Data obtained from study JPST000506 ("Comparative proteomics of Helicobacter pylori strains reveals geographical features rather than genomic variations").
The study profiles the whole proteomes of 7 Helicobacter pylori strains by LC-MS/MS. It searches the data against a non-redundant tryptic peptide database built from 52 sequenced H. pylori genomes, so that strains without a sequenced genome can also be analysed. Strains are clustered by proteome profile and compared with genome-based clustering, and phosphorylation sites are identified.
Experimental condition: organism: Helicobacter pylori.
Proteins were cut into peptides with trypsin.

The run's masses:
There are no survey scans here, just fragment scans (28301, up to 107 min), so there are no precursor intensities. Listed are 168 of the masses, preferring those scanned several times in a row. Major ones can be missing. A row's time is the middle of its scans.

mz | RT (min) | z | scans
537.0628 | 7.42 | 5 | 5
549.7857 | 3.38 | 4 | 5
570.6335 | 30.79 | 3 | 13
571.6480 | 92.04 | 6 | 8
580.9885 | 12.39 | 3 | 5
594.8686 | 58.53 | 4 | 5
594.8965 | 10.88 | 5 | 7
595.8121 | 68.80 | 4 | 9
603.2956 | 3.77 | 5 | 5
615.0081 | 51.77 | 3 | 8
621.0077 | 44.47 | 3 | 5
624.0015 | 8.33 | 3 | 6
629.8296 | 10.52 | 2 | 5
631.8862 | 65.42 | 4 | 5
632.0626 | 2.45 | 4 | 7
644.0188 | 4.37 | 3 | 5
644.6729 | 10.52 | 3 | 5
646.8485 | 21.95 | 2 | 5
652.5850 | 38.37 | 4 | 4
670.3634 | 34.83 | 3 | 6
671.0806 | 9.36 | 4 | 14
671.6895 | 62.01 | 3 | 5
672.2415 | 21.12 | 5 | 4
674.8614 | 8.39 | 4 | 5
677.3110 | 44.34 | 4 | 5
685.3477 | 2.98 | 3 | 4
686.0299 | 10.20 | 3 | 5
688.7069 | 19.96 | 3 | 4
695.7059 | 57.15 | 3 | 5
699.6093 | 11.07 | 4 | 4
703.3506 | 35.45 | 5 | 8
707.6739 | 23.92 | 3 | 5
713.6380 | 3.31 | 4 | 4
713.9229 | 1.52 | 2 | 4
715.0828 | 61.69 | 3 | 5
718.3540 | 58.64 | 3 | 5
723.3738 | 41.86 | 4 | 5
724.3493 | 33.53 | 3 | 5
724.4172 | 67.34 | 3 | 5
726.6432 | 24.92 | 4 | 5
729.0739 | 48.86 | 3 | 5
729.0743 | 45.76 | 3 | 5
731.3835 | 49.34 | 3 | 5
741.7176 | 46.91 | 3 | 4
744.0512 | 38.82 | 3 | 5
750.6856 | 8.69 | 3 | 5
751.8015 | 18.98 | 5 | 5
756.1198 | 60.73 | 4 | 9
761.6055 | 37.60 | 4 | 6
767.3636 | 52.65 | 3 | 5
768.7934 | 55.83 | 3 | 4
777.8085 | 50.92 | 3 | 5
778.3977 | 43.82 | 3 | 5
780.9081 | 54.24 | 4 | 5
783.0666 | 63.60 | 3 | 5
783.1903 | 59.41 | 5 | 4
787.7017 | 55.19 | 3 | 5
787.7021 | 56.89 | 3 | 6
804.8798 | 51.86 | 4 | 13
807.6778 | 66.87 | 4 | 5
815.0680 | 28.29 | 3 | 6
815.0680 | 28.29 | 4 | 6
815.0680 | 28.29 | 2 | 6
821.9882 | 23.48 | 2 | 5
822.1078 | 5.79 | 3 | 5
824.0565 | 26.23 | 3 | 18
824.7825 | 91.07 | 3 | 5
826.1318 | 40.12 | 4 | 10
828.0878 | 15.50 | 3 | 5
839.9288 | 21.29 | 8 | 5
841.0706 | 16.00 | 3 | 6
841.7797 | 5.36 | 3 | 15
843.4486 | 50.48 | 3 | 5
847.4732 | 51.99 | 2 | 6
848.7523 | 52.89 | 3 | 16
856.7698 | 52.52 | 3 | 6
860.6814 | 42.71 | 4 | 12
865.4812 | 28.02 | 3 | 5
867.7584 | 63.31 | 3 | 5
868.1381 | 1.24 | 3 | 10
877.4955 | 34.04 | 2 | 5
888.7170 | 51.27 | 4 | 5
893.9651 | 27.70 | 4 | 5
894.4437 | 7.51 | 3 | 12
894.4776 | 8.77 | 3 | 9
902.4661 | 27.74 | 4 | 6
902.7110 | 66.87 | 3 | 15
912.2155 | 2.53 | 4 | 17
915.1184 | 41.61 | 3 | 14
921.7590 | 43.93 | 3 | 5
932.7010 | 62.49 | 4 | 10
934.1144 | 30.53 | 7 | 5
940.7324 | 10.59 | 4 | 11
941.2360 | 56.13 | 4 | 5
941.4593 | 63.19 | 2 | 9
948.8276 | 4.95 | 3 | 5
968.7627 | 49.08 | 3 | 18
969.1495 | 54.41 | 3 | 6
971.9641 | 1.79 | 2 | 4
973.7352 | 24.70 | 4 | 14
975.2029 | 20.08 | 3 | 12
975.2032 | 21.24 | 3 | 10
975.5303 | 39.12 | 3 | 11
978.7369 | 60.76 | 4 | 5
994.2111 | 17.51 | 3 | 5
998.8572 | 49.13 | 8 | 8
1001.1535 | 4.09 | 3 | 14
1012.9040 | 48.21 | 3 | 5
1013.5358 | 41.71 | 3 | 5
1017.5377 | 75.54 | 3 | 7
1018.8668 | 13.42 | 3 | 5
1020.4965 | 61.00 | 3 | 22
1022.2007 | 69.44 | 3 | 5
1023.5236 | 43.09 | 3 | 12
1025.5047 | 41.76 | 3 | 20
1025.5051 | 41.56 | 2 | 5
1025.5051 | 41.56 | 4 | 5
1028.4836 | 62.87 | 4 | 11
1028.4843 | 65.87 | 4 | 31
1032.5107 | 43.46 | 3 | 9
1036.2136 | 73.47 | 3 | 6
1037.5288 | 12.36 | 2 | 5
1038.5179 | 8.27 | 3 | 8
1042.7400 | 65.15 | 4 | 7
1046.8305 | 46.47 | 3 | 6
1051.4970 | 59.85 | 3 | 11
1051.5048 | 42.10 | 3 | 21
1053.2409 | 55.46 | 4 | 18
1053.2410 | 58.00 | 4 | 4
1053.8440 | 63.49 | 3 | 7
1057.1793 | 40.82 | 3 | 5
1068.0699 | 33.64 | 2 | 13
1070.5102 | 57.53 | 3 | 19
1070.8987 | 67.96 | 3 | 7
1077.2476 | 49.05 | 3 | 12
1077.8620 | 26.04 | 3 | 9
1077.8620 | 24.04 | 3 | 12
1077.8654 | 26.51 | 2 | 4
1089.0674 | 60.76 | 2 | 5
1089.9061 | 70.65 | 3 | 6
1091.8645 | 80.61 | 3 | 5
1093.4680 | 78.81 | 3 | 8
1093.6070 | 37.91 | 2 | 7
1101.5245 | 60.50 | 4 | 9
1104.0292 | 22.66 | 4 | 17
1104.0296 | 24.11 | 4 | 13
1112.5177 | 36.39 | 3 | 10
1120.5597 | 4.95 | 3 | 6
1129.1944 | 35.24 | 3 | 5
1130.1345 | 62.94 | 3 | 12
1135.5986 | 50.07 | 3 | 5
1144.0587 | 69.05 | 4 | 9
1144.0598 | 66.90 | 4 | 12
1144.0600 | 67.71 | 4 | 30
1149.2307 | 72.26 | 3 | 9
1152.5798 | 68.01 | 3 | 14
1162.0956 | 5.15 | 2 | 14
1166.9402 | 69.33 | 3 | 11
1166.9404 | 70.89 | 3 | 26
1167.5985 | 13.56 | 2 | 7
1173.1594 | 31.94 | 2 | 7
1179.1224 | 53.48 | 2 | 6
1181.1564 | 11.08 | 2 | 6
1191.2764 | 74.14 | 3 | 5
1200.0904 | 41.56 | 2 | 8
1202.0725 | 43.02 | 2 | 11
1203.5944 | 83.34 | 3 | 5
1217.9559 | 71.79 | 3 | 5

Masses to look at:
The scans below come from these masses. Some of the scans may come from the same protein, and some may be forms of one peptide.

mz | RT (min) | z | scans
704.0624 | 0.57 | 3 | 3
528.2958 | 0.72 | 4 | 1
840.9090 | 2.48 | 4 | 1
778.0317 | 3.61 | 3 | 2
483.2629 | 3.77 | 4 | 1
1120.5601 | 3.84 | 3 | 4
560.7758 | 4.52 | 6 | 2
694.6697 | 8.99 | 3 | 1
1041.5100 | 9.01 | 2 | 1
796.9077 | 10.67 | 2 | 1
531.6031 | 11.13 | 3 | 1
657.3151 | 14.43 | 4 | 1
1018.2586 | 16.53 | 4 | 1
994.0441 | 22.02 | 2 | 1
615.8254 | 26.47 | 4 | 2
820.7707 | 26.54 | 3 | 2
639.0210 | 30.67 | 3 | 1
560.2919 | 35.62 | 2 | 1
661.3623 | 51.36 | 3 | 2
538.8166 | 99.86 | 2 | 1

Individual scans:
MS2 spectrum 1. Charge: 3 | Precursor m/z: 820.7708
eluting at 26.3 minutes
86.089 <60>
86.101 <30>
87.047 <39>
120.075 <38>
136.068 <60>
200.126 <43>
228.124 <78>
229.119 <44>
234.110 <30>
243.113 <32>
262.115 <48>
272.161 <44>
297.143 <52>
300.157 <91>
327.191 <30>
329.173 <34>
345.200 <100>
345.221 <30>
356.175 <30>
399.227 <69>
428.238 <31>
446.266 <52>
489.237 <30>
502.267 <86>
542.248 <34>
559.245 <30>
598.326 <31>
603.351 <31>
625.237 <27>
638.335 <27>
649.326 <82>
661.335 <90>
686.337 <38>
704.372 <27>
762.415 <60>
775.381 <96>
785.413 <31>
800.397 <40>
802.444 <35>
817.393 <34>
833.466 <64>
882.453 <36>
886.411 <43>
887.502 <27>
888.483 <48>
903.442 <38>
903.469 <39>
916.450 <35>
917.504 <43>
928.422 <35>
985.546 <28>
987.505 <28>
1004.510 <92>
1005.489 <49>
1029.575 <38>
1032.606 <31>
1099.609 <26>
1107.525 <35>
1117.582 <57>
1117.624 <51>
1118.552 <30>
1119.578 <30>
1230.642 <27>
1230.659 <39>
Top candidate: NLNFSQLVLNSLLTQNSQTPTK
How sure: 90%
Peak assignments:
446.266 → y4
489.237 → b4
559.245 → b5-NH3
686.337 → b6-H2O
775.381 → y7
800.397 → b7-NH3
886.411 → y8-NH3
903.442 → y8
1004.510 → y9
1029.575 → b9
1117.582 → y10
1230.642 → b11
1230.659 → y11

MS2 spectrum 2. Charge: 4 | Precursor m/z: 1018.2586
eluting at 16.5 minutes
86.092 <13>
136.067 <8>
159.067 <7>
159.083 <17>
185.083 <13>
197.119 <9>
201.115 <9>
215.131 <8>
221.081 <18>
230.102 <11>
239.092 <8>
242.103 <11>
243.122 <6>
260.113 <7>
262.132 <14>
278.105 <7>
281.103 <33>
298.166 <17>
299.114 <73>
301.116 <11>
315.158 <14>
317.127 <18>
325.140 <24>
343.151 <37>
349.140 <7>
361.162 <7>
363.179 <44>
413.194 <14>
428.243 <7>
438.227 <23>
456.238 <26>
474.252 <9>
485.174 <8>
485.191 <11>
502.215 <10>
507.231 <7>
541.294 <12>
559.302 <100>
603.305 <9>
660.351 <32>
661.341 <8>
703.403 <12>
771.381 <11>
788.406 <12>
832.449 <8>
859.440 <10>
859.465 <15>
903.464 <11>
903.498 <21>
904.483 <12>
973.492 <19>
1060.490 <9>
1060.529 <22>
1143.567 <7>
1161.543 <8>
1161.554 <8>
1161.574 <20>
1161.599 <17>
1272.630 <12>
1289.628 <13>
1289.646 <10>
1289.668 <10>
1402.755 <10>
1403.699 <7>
Top candidate: SATTLFGSGWNWAAYNLDTQKIEIIQTSNAQTPVTDK
How sure: 90%
Peak assignments:
363.179 → y3
456.238 → b5-H2O
474.252 → b5
541.294 → y5-H2O
559.302 → y5
603.305 → b6-H2O
660.351 → y6
771.381 → y7-NH3
788.406 → y7
859.440 → y8
973.492 → y9
1060.529 → y10
1143.567 → y11-H2O
1161.574 → y11
1272.630 → y12-NH3
1289.628 → y12

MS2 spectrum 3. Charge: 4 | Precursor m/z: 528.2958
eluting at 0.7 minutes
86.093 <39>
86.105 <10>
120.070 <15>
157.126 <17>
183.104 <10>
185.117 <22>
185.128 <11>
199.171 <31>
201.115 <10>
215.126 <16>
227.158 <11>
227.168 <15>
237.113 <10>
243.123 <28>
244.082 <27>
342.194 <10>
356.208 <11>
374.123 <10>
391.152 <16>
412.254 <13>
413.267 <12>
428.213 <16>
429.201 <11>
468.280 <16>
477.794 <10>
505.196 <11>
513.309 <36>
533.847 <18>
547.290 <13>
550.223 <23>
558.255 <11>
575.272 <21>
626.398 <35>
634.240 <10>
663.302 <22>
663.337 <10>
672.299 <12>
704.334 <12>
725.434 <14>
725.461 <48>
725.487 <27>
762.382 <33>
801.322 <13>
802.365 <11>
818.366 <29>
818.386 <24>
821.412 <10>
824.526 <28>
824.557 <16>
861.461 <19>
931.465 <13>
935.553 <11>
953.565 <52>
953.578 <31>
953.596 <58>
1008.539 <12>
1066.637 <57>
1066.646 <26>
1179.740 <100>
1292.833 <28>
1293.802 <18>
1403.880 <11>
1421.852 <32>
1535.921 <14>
Top candidate: ALENFNELLIEVVLTHKK
How sure: 99%
Peak assignments:
185.128 → b2
428.213 → b4
468.280 → y8-H2O^2+
513.309 → y4
547.290 → a5
558.255 → b5-NH3
575.272 → b5
626.398 → y5
672.299 → b6-NH3
725.461 → y6
818.366 → b7
824.526 → y7
931.465 → b8
935.553 → y8-H2O
953.578 → y8
1066.646 → y9
1179.740 → y10
1292.833 → y11
1403.880 → y12-H2O
1421.852 → y12
1535.921 → y13

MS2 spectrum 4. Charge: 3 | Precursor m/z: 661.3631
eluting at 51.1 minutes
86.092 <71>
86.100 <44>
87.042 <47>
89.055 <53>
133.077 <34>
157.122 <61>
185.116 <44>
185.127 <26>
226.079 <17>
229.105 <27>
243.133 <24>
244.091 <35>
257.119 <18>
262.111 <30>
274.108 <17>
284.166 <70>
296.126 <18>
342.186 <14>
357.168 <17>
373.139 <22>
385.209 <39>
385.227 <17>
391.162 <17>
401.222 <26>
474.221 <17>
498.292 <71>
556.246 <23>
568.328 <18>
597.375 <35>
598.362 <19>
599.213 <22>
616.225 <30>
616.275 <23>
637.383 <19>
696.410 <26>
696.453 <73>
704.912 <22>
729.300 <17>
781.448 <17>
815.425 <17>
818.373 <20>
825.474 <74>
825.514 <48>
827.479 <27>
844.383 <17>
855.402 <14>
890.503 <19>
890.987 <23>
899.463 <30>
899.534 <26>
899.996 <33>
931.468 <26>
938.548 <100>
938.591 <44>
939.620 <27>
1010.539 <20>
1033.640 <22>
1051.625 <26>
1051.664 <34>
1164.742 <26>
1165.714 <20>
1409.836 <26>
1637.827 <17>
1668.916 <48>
Against scan 3, this peptide measures about 128.09 Da lighter. The peaks in common include scan 3's b2, b7 and b8. Moved by the same mass: that scan's y4 to 385.227 (y3 here), y6 to 597.375 (y5 here), y7 to 696.453 (y6 here), y8 to 825.474 (y7 here), y10 to 1051.664 (y9 here).
Top candidate: ALENFNELLIEVVLTHK
How sure: 90%
Peak assignments:
185.127 → b2
385.227 → y3
391.162 → internal ENF
597.375 → y5
696.453 → y6
818.373 → b7
825.474 → y7
890.503 → y15-H2O^2+
890.987 → y15-NH3^2+
931.468 → b8
938.591 → y8
1033.640 → y9-H2O
1051.664 → y9
1164.742 → y10
1668.916 → y14

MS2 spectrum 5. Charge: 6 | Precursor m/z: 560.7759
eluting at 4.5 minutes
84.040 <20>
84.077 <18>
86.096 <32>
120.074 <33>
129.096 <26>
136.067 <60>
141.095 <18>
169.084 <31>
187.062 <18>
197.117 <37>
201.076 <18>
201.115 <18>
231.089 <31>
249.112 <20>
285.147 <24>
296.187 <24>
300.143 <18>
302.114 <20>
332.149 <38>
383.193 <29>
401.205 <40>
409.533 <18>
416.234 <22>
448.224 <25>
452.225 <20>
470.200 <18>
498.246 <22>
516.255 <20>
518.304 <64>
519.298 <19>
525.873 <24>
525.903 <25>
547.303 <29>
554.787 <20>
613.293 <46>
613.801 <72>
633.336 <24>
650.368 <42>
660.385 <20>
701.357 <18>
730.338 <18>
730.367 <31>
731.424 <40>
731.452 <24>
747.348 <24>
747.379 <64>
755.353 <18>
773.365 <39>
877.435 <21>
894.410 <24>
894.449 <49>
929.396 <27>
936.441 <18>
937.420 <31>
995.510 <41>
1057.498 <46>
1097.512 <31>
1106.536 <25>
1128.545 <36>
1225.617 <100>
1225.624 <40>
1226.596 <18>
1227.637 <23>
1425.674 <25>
Top candidate: LKEDAESYLGESVTEAVITVPAYFNDSQRK
How sure: 90%
Peak assignments:
86.096 → L/I immonium
401.205 → internal VTEA
516.255 → b9-H2O^2+
518.304 → y4
613.293 → y10^2+
633.336 → y5
730.338 → y6-NH3
747.379 → y6
755.353 → b7-H2O
773.365 → b7
894.449 → y7
936.441 → b8
1057.498 → y8
1106.536 → b10
1128.545 → y9
1225.617 → y10

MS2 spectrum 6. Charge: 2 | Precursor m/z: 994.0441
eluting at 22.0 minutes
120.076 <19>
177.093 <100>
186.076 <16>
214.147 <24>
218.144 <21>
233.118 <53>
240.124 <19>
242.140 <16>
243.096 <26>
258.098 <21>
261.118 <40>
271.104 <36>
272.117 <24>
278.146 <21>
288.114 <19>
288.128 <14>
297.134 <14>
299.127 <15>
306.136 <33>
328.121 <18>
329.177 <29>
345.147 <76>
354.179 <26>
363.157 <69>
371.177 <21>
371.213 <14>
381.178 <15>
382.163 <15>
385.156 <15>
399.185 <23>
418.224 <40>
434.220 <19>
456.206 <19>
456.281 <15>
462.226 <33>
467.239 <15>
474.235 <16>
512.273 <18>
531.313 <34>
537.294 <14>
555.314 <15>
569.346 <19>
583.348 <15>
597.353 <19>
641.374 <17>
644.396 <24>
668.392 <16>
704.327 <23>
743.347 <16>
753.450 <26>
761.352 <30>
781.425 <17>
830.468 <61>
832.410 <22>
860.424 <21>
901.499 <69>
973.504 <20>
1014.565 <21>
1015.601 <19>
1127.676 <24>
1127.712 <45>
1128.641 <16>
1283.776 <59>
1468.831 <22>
Top candidate: [+57.0215]-FTGVGGQGVLLAGEILAEAK
How sure: 70%
Peak assignments:
278.146 → a2
329.177 → y3-H2O
418.224 → y4
462.226 → b4
531.313 → y5
644.396 → y6
704.327 → b7
743.347 → b8-H2O
761.352 → b8
830.468 → y8
860.424 → b9
901.499 → y9
973.504 → b10
1014.565 → y10
1127.676 → y11
1283.776 → y13
1468.831 → y15

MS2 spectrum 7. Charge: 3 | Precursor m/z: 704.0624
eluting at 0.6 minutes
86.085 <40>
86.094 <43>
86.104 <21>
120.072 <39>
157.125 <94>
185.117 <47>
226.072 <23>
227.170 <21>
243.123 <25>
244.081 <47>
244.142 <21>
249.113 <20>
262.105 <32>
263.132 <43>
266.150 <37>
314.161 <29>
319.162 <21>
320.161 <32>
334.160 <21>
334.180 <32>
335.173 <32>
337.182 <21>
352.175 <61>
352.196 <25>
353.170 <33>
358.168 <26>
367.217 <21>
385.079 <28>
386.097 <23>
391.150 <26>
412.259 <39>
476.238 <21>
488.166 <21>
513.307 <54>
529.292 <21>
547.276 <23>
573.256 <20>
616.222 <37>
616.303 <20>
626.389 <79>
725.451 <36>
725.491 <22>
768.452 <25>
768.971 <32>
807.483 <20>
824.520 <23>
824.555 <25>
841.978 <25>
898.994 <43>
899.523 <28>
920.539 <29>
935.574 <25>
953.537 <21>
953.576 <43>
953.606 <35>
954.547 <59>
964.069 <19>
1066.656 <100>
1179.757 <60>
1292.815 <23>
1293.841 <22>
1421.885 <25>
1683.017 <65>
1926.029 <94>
The same neutral mass as scan 3, in a different charge state and at about the same time. The peaks in common include that scan's y4, y5, y6, y7, y8, y9, y10 and y11.
Top candidate: ALENFNELLIEVVLTHKK
How sure: 99%
Peak assignments:
86.094 → L/I immonium
352.196 → internal LTH
412.259 → y3
513.307 → y4
626.389 → y5
725.451 → y6
768.452 → y13^2+
807.483 → y7-NH3
824.520 → y7
841.978 → y14^2+
898.994 → y15^2+
935.574 → y8-H2O
953.576 → y8
954.547 → y16-H2O^2+
1066.656 → y9
1179.757 → y10
1292.815 → y11
1421.885 → y12
1683.017 → y14
1926.029 → y16

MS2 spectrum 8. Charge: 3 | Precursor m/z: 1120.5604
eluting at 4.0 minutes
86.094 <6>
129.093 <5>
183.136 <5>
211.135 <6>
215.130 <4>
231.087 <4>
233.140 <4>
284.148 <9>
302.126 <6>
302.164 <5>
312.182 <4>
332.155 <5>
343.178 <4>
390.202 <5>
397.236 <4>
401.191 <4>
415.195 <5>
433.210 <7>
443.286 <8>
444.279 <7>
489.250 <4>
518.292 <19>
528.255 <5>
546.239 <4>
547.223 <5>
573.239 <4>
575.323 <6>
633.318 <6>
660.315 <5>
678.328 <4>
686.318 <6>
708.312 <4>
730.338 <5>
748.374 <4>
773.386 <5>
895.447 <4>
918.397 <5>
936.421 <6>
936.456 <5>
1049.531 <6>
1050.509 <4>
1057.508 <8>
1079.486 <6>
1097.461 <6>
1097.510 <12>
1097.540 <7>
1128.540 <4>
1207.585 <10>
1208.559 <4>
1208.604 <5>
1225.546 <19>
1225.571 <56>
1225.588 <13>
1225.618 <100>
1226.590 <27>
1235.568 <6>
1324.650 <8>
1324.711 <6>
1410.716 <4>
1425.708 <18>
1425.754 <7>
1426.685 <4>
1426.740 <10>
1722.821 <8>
The same neutral mass as scan 5, at another charge. Recurring here: that scan's b8, y8 and y9.
Top candidate: LKEDAESYLGESVTEAVITVPAYFNDSQRK
How sure: 90%
Peak assignments:
86.094 → L/I immonium
730.338 → y6-NH3
936.421 → b8
1049.531 → b9
1057.508 → y8
1128.540 → y9
1207.585 → y10-H2O
1208.559 → y10-NH3
1225.588 → y10
1235.568 → b11
1324.650 → y11
1425.708 → y12
1722.821 → b16

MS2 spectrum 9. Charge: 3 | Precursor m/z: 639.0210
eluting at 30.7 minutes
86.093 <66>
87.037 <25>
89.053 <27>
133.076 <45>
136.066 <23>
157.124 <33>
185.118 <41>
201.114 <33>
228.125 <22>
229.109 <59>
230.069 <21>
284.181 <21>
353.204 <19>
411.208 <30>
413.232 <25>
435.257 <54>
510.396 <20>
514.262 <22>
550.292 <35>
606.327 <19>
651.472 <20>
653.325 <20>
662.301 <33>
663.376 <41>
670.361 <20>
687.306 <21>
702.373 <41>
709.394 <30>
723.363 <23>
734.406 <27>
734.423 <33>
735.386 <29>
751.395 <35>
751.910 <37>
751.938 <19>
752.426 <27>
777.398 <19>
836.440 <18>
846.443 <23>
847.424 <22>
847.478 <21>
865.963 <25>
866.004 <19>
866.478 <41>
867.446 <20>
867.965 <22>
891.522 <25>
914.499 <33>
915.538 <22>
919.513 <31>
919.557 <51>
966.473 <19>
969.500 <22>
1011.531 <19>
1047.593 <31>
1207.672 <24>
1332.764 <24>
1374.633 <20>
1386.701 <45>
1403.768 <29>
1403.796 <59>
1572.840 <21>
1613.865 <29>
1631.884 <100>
Top candidate: ALVEVAGDLQK[+57.0215]AIDFLR
How sure: 75%
Peak assignments:
86.093 → L/I immonium
413.232 → b4
550.292 → y4
663.376 → y5
702.373 → y12^2+
734.423 → y6
751.910 → y13^2+
865.963 → y15^2+
919.513 → y7
1047.593 → y8
1386.701 → y12-NH3
1403.768 → y12
1613.865 → y14-H2O
1631.884 → y14

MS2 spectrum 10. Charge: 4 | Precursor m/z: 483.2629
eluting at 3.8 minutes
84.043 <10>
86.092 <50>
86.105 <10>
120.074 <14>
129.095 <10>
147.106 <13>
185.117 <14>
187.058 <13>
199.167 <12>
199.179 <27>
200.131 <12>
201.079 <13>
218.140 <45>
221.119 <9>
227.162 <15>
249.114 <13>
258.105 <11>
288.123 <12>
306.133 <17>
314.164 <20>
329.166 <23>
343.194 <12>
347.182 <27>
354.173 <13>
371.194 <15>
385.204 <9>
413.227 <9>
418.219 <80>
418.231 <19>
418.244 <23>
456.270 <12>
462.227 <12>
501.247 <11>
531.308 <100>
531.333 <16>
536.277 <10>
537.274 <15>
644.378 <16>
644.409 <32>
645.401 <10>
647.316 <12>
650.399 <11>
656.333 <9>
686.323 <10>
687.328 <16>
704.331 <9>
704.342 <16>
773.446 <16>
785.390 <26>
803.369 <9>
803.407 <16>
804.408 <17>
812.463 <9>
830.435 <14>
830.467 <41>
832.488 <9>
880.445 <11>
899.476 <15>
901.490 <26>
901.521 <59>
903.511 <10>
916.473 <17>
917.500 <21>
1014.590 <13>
Top candidate: FTGVGGQGVLLAGEILAEAK
How sure: 99%
Peak assignments:
371.194 → internal LAGE
418.231 → y4
462.227 → b5
501.247 → b6-H2O
531.308 → y5
644.409 → y6
647.316 → b7
686.323 → b8-H2O
704.331 → b8
773.446 → y7
785.390 → b9-H2O
803.407 → b9
812.463 → y8-H2O
830.467 → y8
832.488 → y18-H2O^2+
899.476 → b10-NH3
901.490 → y9
916.473 → b10
1014.590 → y10

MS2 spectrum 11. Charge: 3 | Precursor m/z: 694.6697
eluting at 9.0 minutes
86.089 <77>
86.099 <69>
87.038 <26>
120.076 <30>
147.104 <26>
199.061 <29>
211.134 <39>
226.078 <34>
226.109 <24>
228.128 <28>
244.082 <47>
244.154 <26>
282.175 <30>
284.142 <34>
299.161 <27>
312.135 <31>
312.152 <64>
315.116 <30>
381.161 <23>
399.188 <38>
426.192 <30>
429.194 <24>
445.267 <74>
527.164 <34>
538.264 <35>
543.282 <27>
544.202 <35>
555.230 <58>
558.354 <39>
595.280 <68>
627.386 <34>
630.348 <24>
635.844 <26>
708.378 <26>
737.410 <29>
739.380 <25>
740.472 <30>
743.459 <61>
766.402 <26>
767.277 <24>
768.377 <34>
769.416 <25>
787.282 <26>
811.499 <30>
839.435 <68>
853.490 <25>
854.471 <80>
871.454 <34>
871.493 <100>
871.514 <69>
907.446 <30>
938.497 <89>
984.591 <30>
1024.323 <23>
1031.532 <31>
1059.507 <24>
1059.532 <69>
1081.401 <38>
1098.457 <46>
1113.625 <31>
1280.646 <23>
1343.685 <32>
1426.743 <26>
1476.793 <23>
Top candidate: TN[-17.0265]LNENDANEIQNAINALK
How sure: 35%
Peak assignments:
86.099 → L/I immonium
312.152 → b3
426.192 → b4
445.267 → y4
555.230 → b5
558.354 → y5
767.277 → b7-NH3
854.471 → y8-NH3
871.493 → y8
984.591 → y9
1081.401 → b10-NH3
1113.625 → y10

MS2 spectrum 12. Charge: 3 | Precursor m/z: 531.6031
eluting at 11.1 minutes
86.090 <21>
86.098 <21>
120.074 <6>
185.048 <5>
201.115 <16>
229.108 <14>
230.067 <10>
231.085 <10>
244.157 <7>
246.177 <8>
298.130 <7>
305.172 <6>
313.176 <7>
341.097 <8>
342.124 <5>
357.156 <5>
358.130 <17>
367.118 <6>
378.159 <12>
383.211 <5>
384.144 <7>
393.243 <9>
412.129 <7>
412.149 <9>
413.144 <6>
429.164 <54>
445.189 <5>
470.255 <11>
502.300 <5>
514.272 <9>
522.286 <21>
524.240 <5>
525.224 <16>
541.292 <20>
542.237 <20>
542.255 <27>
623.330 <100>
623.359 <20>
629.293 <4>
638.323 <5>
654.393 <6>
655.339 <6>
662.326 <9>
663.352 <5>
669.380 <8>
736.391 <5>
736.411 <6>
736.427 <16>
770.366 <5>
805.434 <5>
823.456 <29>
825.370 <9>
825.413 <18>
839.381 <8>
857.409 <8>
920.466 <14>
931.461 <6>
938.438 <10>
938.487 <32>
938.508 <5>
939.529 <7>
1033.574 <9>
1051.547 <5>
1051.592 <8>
Top candidate: DNQAIIDSLTEFVK
How sure: 99%
Peak assignments:
86.098 → L/I immonium
246.177 → y2
358.130 → b3
393.243 → y3
412.149 → b4-NH3
522.286 → y4
524.240 → b5-H2O
525.224 → b5-NH3
542.255 → b5
623.330 → y5
638.323 → b6-NH3
655.339 → b6
736.427 → y6
770.366 → b7
805.434 → y7-H2O
823.456 → y7
839.381 → b8-H2O
857.409 → b8
920.466 → y8-H2O
938.487 → y8
1033.574 → y9-H2O
1051.547 → y9

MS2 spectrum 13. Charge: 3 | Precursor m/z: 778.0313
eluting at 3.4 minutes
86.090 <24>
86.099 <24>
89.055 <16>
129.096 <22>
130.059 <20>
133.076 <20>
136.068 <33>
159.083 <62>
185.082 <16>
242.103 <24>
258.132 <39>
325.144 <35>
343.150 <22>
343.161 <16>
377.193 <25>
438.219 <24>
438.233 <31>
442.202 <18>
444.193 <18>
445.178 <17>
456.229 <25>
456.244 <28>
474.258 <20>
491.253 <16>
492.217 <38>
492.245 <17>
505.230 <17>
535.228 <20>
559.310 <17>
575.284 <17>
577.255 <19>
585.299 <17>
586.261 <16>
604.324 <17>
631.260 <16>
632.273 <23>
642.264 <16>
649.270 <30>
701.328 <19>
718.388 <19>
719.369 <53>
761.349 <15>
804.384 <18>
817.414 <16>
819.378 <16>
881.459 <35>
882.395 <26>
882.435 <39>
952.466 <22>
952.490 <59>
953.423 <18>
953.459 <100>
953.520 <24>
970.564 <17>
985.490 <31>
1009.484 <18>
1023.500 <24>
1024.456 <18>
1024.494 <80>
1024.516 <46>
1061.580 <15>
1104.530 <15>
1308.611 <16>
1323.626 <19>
Top candidate: SATTLFGSGWNWAAYN[+0.9840]LDTQK
How sure: 85%
Peak assignments:
86.099 → L/I immonium
343.161 → b4-H2O
456.244 → b5-H2O
474.258 → b5
491.253 → y4
604.324 → y5
719.369 → y6
804.384 → b9-H2O
819.378 → y14-NH3^2+
882.435 → y7
953.459 → y8
1024.494 → y9
1104.530 → b11-H2O
1308.611 → b12

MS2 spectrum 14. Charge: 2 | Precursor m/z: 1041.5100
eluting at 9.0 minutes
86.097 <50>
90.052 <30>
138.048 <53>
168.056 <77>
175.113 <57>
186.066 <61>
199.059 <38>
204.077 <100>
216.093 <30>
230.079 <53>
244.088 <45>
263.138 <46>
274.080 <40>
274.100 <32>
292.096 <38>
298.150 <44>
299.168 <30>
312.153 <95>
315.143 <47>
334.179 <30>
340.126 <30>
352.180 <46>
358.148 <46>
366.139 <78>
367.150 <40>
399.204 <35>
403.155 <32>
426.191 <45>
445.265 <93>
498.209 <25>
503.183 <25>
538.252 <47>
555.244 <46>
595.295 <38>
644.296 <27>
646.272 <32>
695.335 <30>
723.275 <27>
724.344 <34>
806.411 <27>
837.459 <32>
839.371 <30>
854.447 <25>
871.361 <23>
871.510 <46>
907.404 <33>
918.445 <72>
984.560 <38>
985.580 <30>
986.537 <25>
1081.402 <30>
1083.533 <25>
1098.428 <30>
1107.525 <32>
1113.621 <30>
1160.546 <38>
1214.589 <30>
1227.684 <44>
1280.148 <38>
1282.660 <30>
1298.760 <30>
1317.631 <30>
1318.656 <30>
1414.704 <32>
Top candidate: TN[-17.0265]LNENDANEIQNAINALK
How sure: 25%
Alternatives: TNLN[-17.0265]ENDANEIQNAINALK - 10%
Peak assignments (best match):
86.097 → L/I immonium
312.153 → b3
426.191 → b4
555.244 → b5
871.510 → y8
1081.402 → b10-NH3
1098.428 → b10
1113.621 → y10
1227.684 → y11

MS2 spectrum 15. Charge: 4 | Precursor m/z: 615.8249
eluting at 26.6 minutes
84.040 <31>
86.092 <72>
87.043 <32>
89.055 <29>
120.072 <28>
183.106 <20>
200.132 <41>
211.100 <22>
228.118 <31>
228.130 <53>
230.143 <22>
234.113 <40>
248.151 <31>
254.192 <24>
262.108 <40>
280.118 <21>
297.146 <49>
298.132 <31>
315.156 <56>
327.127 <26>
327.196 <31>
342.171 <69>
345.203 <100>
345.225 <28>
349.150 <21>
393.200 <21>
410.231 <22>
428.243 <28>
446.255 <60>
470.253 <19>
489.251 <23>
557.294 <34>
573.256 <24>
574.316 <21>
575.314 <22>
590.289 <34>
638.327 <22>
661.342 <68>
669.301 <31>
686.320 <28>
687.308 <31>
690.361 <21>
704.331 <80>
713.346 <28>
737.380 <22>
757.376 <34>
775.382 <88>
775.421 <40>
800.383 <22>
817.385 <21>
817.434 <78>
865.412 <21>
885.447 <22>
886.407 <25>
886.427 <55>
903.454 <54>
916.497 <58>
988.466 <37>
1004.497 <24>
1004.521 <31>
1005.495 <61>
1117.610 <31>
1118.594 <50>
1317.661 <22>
Same neutral mass as scan 1, in a different charge state and at about the same time. Shared peaks include that scan's y4, y7, y8 and y9.
Top candidate: NLNFSQLVLNSLLTQNSQTPTK
How sure: 99%
Peak assignments:
228.130 → b2
327.196 → y3-H2O
342.171 → b3
349.150 → internal NFS
428.243 → y4-H2O
446.255 → y4
489.251 → b4
557.294 → y5-NH3
574.316 → y5
661.342 → y6
686.320 → b6-H2O
687.308 → b6-NH3
704.331 → b6
757.376 → y7-H2O
775.382 → y7
800.383 → b7-NH3
817.434 → b7
885.447 → y8-H2O
886.427 → y8-NH3
903.454 → y8
916.497 → b8
1004.497 → y9

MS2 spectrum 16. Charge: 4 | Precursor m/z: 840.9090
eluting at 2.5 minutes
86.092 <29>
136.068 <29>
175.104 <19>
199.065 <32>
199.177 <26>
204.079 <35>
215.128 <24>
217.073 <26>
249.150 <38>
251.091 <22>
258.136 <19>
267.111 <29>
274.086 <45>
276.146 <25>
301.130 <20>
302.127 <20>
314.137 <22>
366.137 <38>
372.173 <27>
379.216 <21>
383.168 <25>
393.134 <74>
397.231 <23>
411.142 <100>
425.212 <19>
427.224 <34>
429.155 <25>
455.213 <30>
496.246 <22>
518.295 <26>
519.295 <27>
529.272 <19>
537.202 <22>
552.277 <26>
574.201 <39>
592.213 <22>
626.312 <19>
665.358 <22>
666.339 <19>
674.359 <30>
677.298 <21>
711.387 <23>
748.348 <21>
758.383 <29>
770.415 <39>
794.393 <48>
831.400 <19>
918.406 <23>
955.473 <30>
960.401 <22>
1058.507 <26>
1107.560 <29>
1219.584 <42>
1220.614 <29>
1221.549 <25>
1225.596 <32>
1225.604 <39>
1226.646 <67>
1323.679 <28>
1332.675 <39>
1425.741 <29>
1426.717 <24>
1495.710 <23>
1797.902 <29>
Top candidate: none found

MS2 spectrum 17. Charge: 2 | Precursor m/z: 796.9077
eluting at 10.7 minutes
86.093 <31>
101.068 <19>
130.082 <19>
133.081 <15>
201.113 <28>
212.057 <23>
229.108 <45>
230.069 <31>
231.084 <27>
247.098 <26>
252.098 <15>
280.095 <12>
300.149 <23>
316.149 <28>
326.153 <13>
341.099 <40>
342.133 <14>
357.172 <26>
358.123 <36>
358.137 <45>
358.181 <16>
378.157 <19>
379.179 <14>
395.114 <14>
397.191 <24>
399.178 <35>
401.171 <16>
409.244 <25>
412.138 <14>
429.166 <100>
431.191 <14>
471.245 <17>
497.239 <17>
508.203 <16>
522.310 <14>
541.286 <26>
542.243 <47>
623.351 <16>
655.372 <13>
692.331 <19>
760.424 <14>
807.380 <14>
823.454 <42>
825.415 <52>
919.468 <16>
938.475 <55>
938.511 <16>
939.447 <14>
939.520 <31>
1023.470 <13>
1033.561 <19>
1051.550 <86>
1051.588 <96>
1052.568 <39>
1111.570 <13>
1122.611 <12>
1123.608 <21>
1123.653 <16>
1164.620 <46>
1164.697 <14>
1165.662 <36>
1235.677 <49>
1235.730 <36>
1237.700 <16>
Same neutral mass as scan 12, at another charge and at about the same time. The peaks in common include scan 12's b3, b5, y7, y8 and y9.
Top candidate: DNQAIIDSLTEFVK
How sure: 90%
Peak assignments:
86.093 → L/I immonium
316.149 → internal IDS
358.137 → b3
401.171 → a4
412.138 → b4-NH3
429.166 → b4
542.243 → b5
623.351 → y5
823.454 → y7
938.475 → y8
1033.561 → y9-H2O
1051.550 → y9
1164.620 → y10
1235.677 → y11

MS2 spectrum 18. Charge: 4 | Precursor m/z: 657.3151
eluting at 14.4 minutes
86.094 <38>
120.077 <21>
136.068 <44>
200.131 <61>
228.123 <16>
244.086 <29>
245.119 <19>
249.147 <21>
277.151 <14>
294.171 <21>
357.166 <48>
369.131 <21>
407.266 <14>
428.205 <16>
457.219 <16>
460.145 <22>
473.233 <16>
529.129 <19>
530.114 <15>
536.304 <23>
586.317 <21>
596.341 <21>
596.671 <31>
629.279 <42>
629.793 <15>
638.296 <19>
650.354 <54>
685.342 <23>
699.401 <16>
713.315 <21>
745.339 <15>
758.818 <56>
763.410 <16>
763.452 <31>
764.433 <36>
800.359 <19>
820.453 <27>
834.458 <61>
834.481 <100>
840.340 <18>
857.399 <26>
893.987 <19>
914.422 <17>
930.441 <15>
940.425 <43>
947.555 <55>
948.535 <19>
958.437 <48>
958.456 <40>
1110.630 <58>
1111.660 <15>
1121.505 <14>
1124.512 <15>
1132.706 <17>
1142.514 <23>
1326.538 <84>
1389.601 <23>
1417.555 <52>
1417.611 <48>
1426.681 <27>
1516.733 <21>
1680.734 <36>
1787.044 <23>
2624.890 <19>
Top candidate: HYRIDDGTPSDC[+57.0215]VYLAINELFK
How sure: 99%
Peak assignments:
86.094 → L/I immonium
277.151 → y2-NH3
407.266 → y3
536.304 → y4
596.341 → y10-H2O^2+
629.279 → b11^2+
650.354 → y5
685.342 → b5
758.818 → b13^2+
800.359 → b6
834.481 → y7
857.399 → b7
930.441 → a8
940.425 → b8-H2O
947.555 → y8
958.437 → b8
1110.630 → y9
1124.512 → b10-H2O
1142.514 → b10
1417.555 → b12

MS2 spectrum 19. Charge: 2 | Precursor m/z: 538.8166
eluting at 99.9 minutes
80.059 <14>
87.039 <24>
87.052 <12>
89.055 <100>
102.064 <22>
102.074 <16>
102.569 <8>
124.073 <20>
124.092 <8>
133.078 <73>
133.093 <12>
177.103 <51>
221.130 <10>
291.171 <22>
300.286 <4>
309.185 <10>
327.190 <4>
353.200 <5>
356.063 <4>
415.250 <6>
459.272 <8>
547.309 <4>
Top candidate: unidentified

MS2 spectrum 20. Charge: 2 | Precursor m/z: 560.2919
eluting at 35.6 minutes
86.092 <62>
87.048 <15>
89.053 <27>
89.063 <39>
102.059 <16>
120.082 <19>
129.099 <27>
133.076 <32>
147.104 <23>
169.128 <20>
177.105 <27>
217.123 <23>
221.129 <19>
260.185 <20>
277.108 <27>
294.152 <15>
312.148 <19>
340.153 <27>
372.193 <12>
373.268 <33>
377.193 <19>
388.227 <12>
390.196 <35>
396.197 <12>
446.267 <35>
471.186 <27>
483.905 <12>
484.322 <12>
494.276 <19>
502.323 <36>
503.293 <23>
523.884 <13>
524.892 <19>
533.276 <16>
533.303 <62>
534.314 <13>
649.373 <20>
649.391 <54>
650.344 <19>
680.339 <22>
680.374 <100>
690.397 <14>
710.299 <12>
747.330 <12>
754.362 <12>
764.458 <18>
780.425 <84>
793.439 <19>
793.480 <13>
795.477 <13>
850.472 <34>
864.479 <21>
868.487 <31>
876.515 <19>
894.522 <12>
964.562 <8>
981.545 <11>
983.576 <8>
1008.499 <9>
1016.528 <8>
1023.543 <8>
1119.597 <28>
Top candidate: [-17.0265]-QDLMFEILK
How sure: 80%
Peak assignments:
120.082 → F immonium
340.153 → b3
471.186 → b4
484.322 → y4-H2O
502.323 → y4
649.391 → y5
780.425 → y6

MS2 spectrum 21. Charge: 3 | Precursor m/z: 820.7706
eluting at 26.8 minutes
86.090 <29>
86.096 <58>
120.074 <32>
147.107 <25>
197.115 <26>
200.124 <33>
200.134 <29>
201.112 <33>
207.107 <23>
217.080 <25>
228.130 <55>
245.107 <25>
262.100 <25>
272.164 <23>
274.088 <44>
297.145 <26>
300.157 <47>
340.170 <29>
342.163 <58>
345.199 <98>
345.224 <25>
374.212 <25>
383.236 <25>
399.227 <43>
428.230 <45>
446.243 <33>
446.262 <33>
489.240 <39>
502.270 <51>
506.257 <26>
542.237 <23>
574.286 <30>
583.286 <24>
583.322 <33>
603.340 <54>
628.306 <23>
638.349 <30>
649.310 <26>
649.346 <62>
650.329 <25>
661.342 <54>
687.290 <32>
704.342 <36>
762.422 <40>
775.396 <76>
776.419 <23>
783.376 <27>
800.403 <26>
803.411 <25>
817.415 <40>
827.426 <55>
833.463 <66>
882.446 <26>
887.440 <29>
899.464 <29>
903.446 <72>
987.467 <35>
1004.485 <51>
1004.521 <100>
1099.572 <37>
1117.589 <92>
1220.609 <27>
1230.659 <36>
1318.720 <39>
Same precursor as scan 1. The peaks in common include scan 1's b4, b11, y4, y7, y8 and y10.
Top candidate: NLNFSQLVLNSLLTQNSQTPTK
How sure: 90%
Peak assignments:
86.096 → L/I immonium
300.157 → internal TPT
446.262 → y4
489.240 → b4
661.342 → y6
704.342 → b6
775.396 → y7
800.403 → b7-NH3
817.415 → b7
899.464 → b8-NH3
903.446 → y8
987.467 → y9-NH3
1004.485 → y9
1099.572 → y10-H2O
1117.589 → y10
1230.659 → b11

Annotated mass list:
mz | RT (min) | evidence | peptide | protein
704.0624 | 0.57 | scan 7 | ALENFNELLIEVVLTHKK | Formyltetrahydrofolate deformylase (A0A438WAM0)
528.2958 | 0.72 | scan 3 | ALENFNELLIEVVLTHKK | Formyltetrahydrofolate deformylase (A0A438WAM0)
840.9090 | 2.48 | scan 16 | no label | -
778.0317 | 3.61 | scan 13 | SATTLFGSGWNWAAYN[+0.9840]LDTQK | sodB
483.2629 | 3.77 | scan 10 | FTGVGGQGVLLAGEILAEAK | oorC
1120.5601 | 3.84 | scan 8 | LKEDAESYLGESVTEAVITVPAYFNDSQRK | dnaK
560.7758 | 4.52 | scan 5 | LKEDAESYLGESVTEAVITVPAYFNDSQRK | dnaK
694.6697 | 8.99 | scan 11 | TN[-17.0265]LNENDANEIQNAINALK (only a guess) | dnaK, if the peptide is right
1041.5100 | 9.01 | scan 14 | TN[-17.0265]LNENDANEIQNAINALK (only a guess) | dnaK, if the peptide is right
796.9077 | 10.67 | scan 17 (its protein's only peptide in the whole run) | DNQAIIDSLTEFVK | fliD (rests on one peptide)
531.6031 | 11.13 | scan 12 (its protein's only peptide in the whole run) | DNQAIIDSLTEFVK | fliD (rests on one peptide)
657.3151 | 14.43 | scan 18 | HYRIDDGTPSDC[+57.0215]VYLAINELFK | surE
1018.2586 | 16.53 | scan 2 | SATTLFGSGWNWAAYNLDTQKIEIIQTSNAQTPVTDK | sodB
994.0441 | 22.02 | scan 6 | [+57.0215]-FTGVGGQGVLLAGEILAEAK (uncertain) | oorC, if the peptide is right
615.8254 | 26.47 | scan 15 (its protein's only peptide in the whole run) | NLNFSQLVLNSLLTQNSQTPTK | orf4F (rests on one peptide)
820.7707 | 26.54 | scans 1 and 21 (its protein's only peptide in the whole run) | NLNFSQLVLNSLLTQNSQTPTK | orf4F (rests on one peptide)
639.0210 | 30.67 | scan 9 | ALVEVAGDLQK[+57.0215]AIDFLR (uncertain) | tsf, if the peptide is right
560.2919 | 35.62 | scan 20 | [-17.0265]-QDLMFEILK (uncertain) | rho, if the peptide is right
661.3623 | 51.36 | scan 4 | ALENFNELLIEVVLTHK | Formyltetrahydrofolate deformylase (A0A438WAM0)
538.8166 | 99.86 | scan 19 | no label | -

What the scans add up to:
- Scans 2 and 13: 2 peptides of Superoxide dismutase [Fe] (sodB, P43312). These scans cover residues 112-148 of its 213 residues.
- Scans 3, 4 and 7: 2 peptides of Formyltetrahydrofolate deformylase (EC518_13075, A0A438WAM0). These scans cover residues 77-94 of its 116 residues.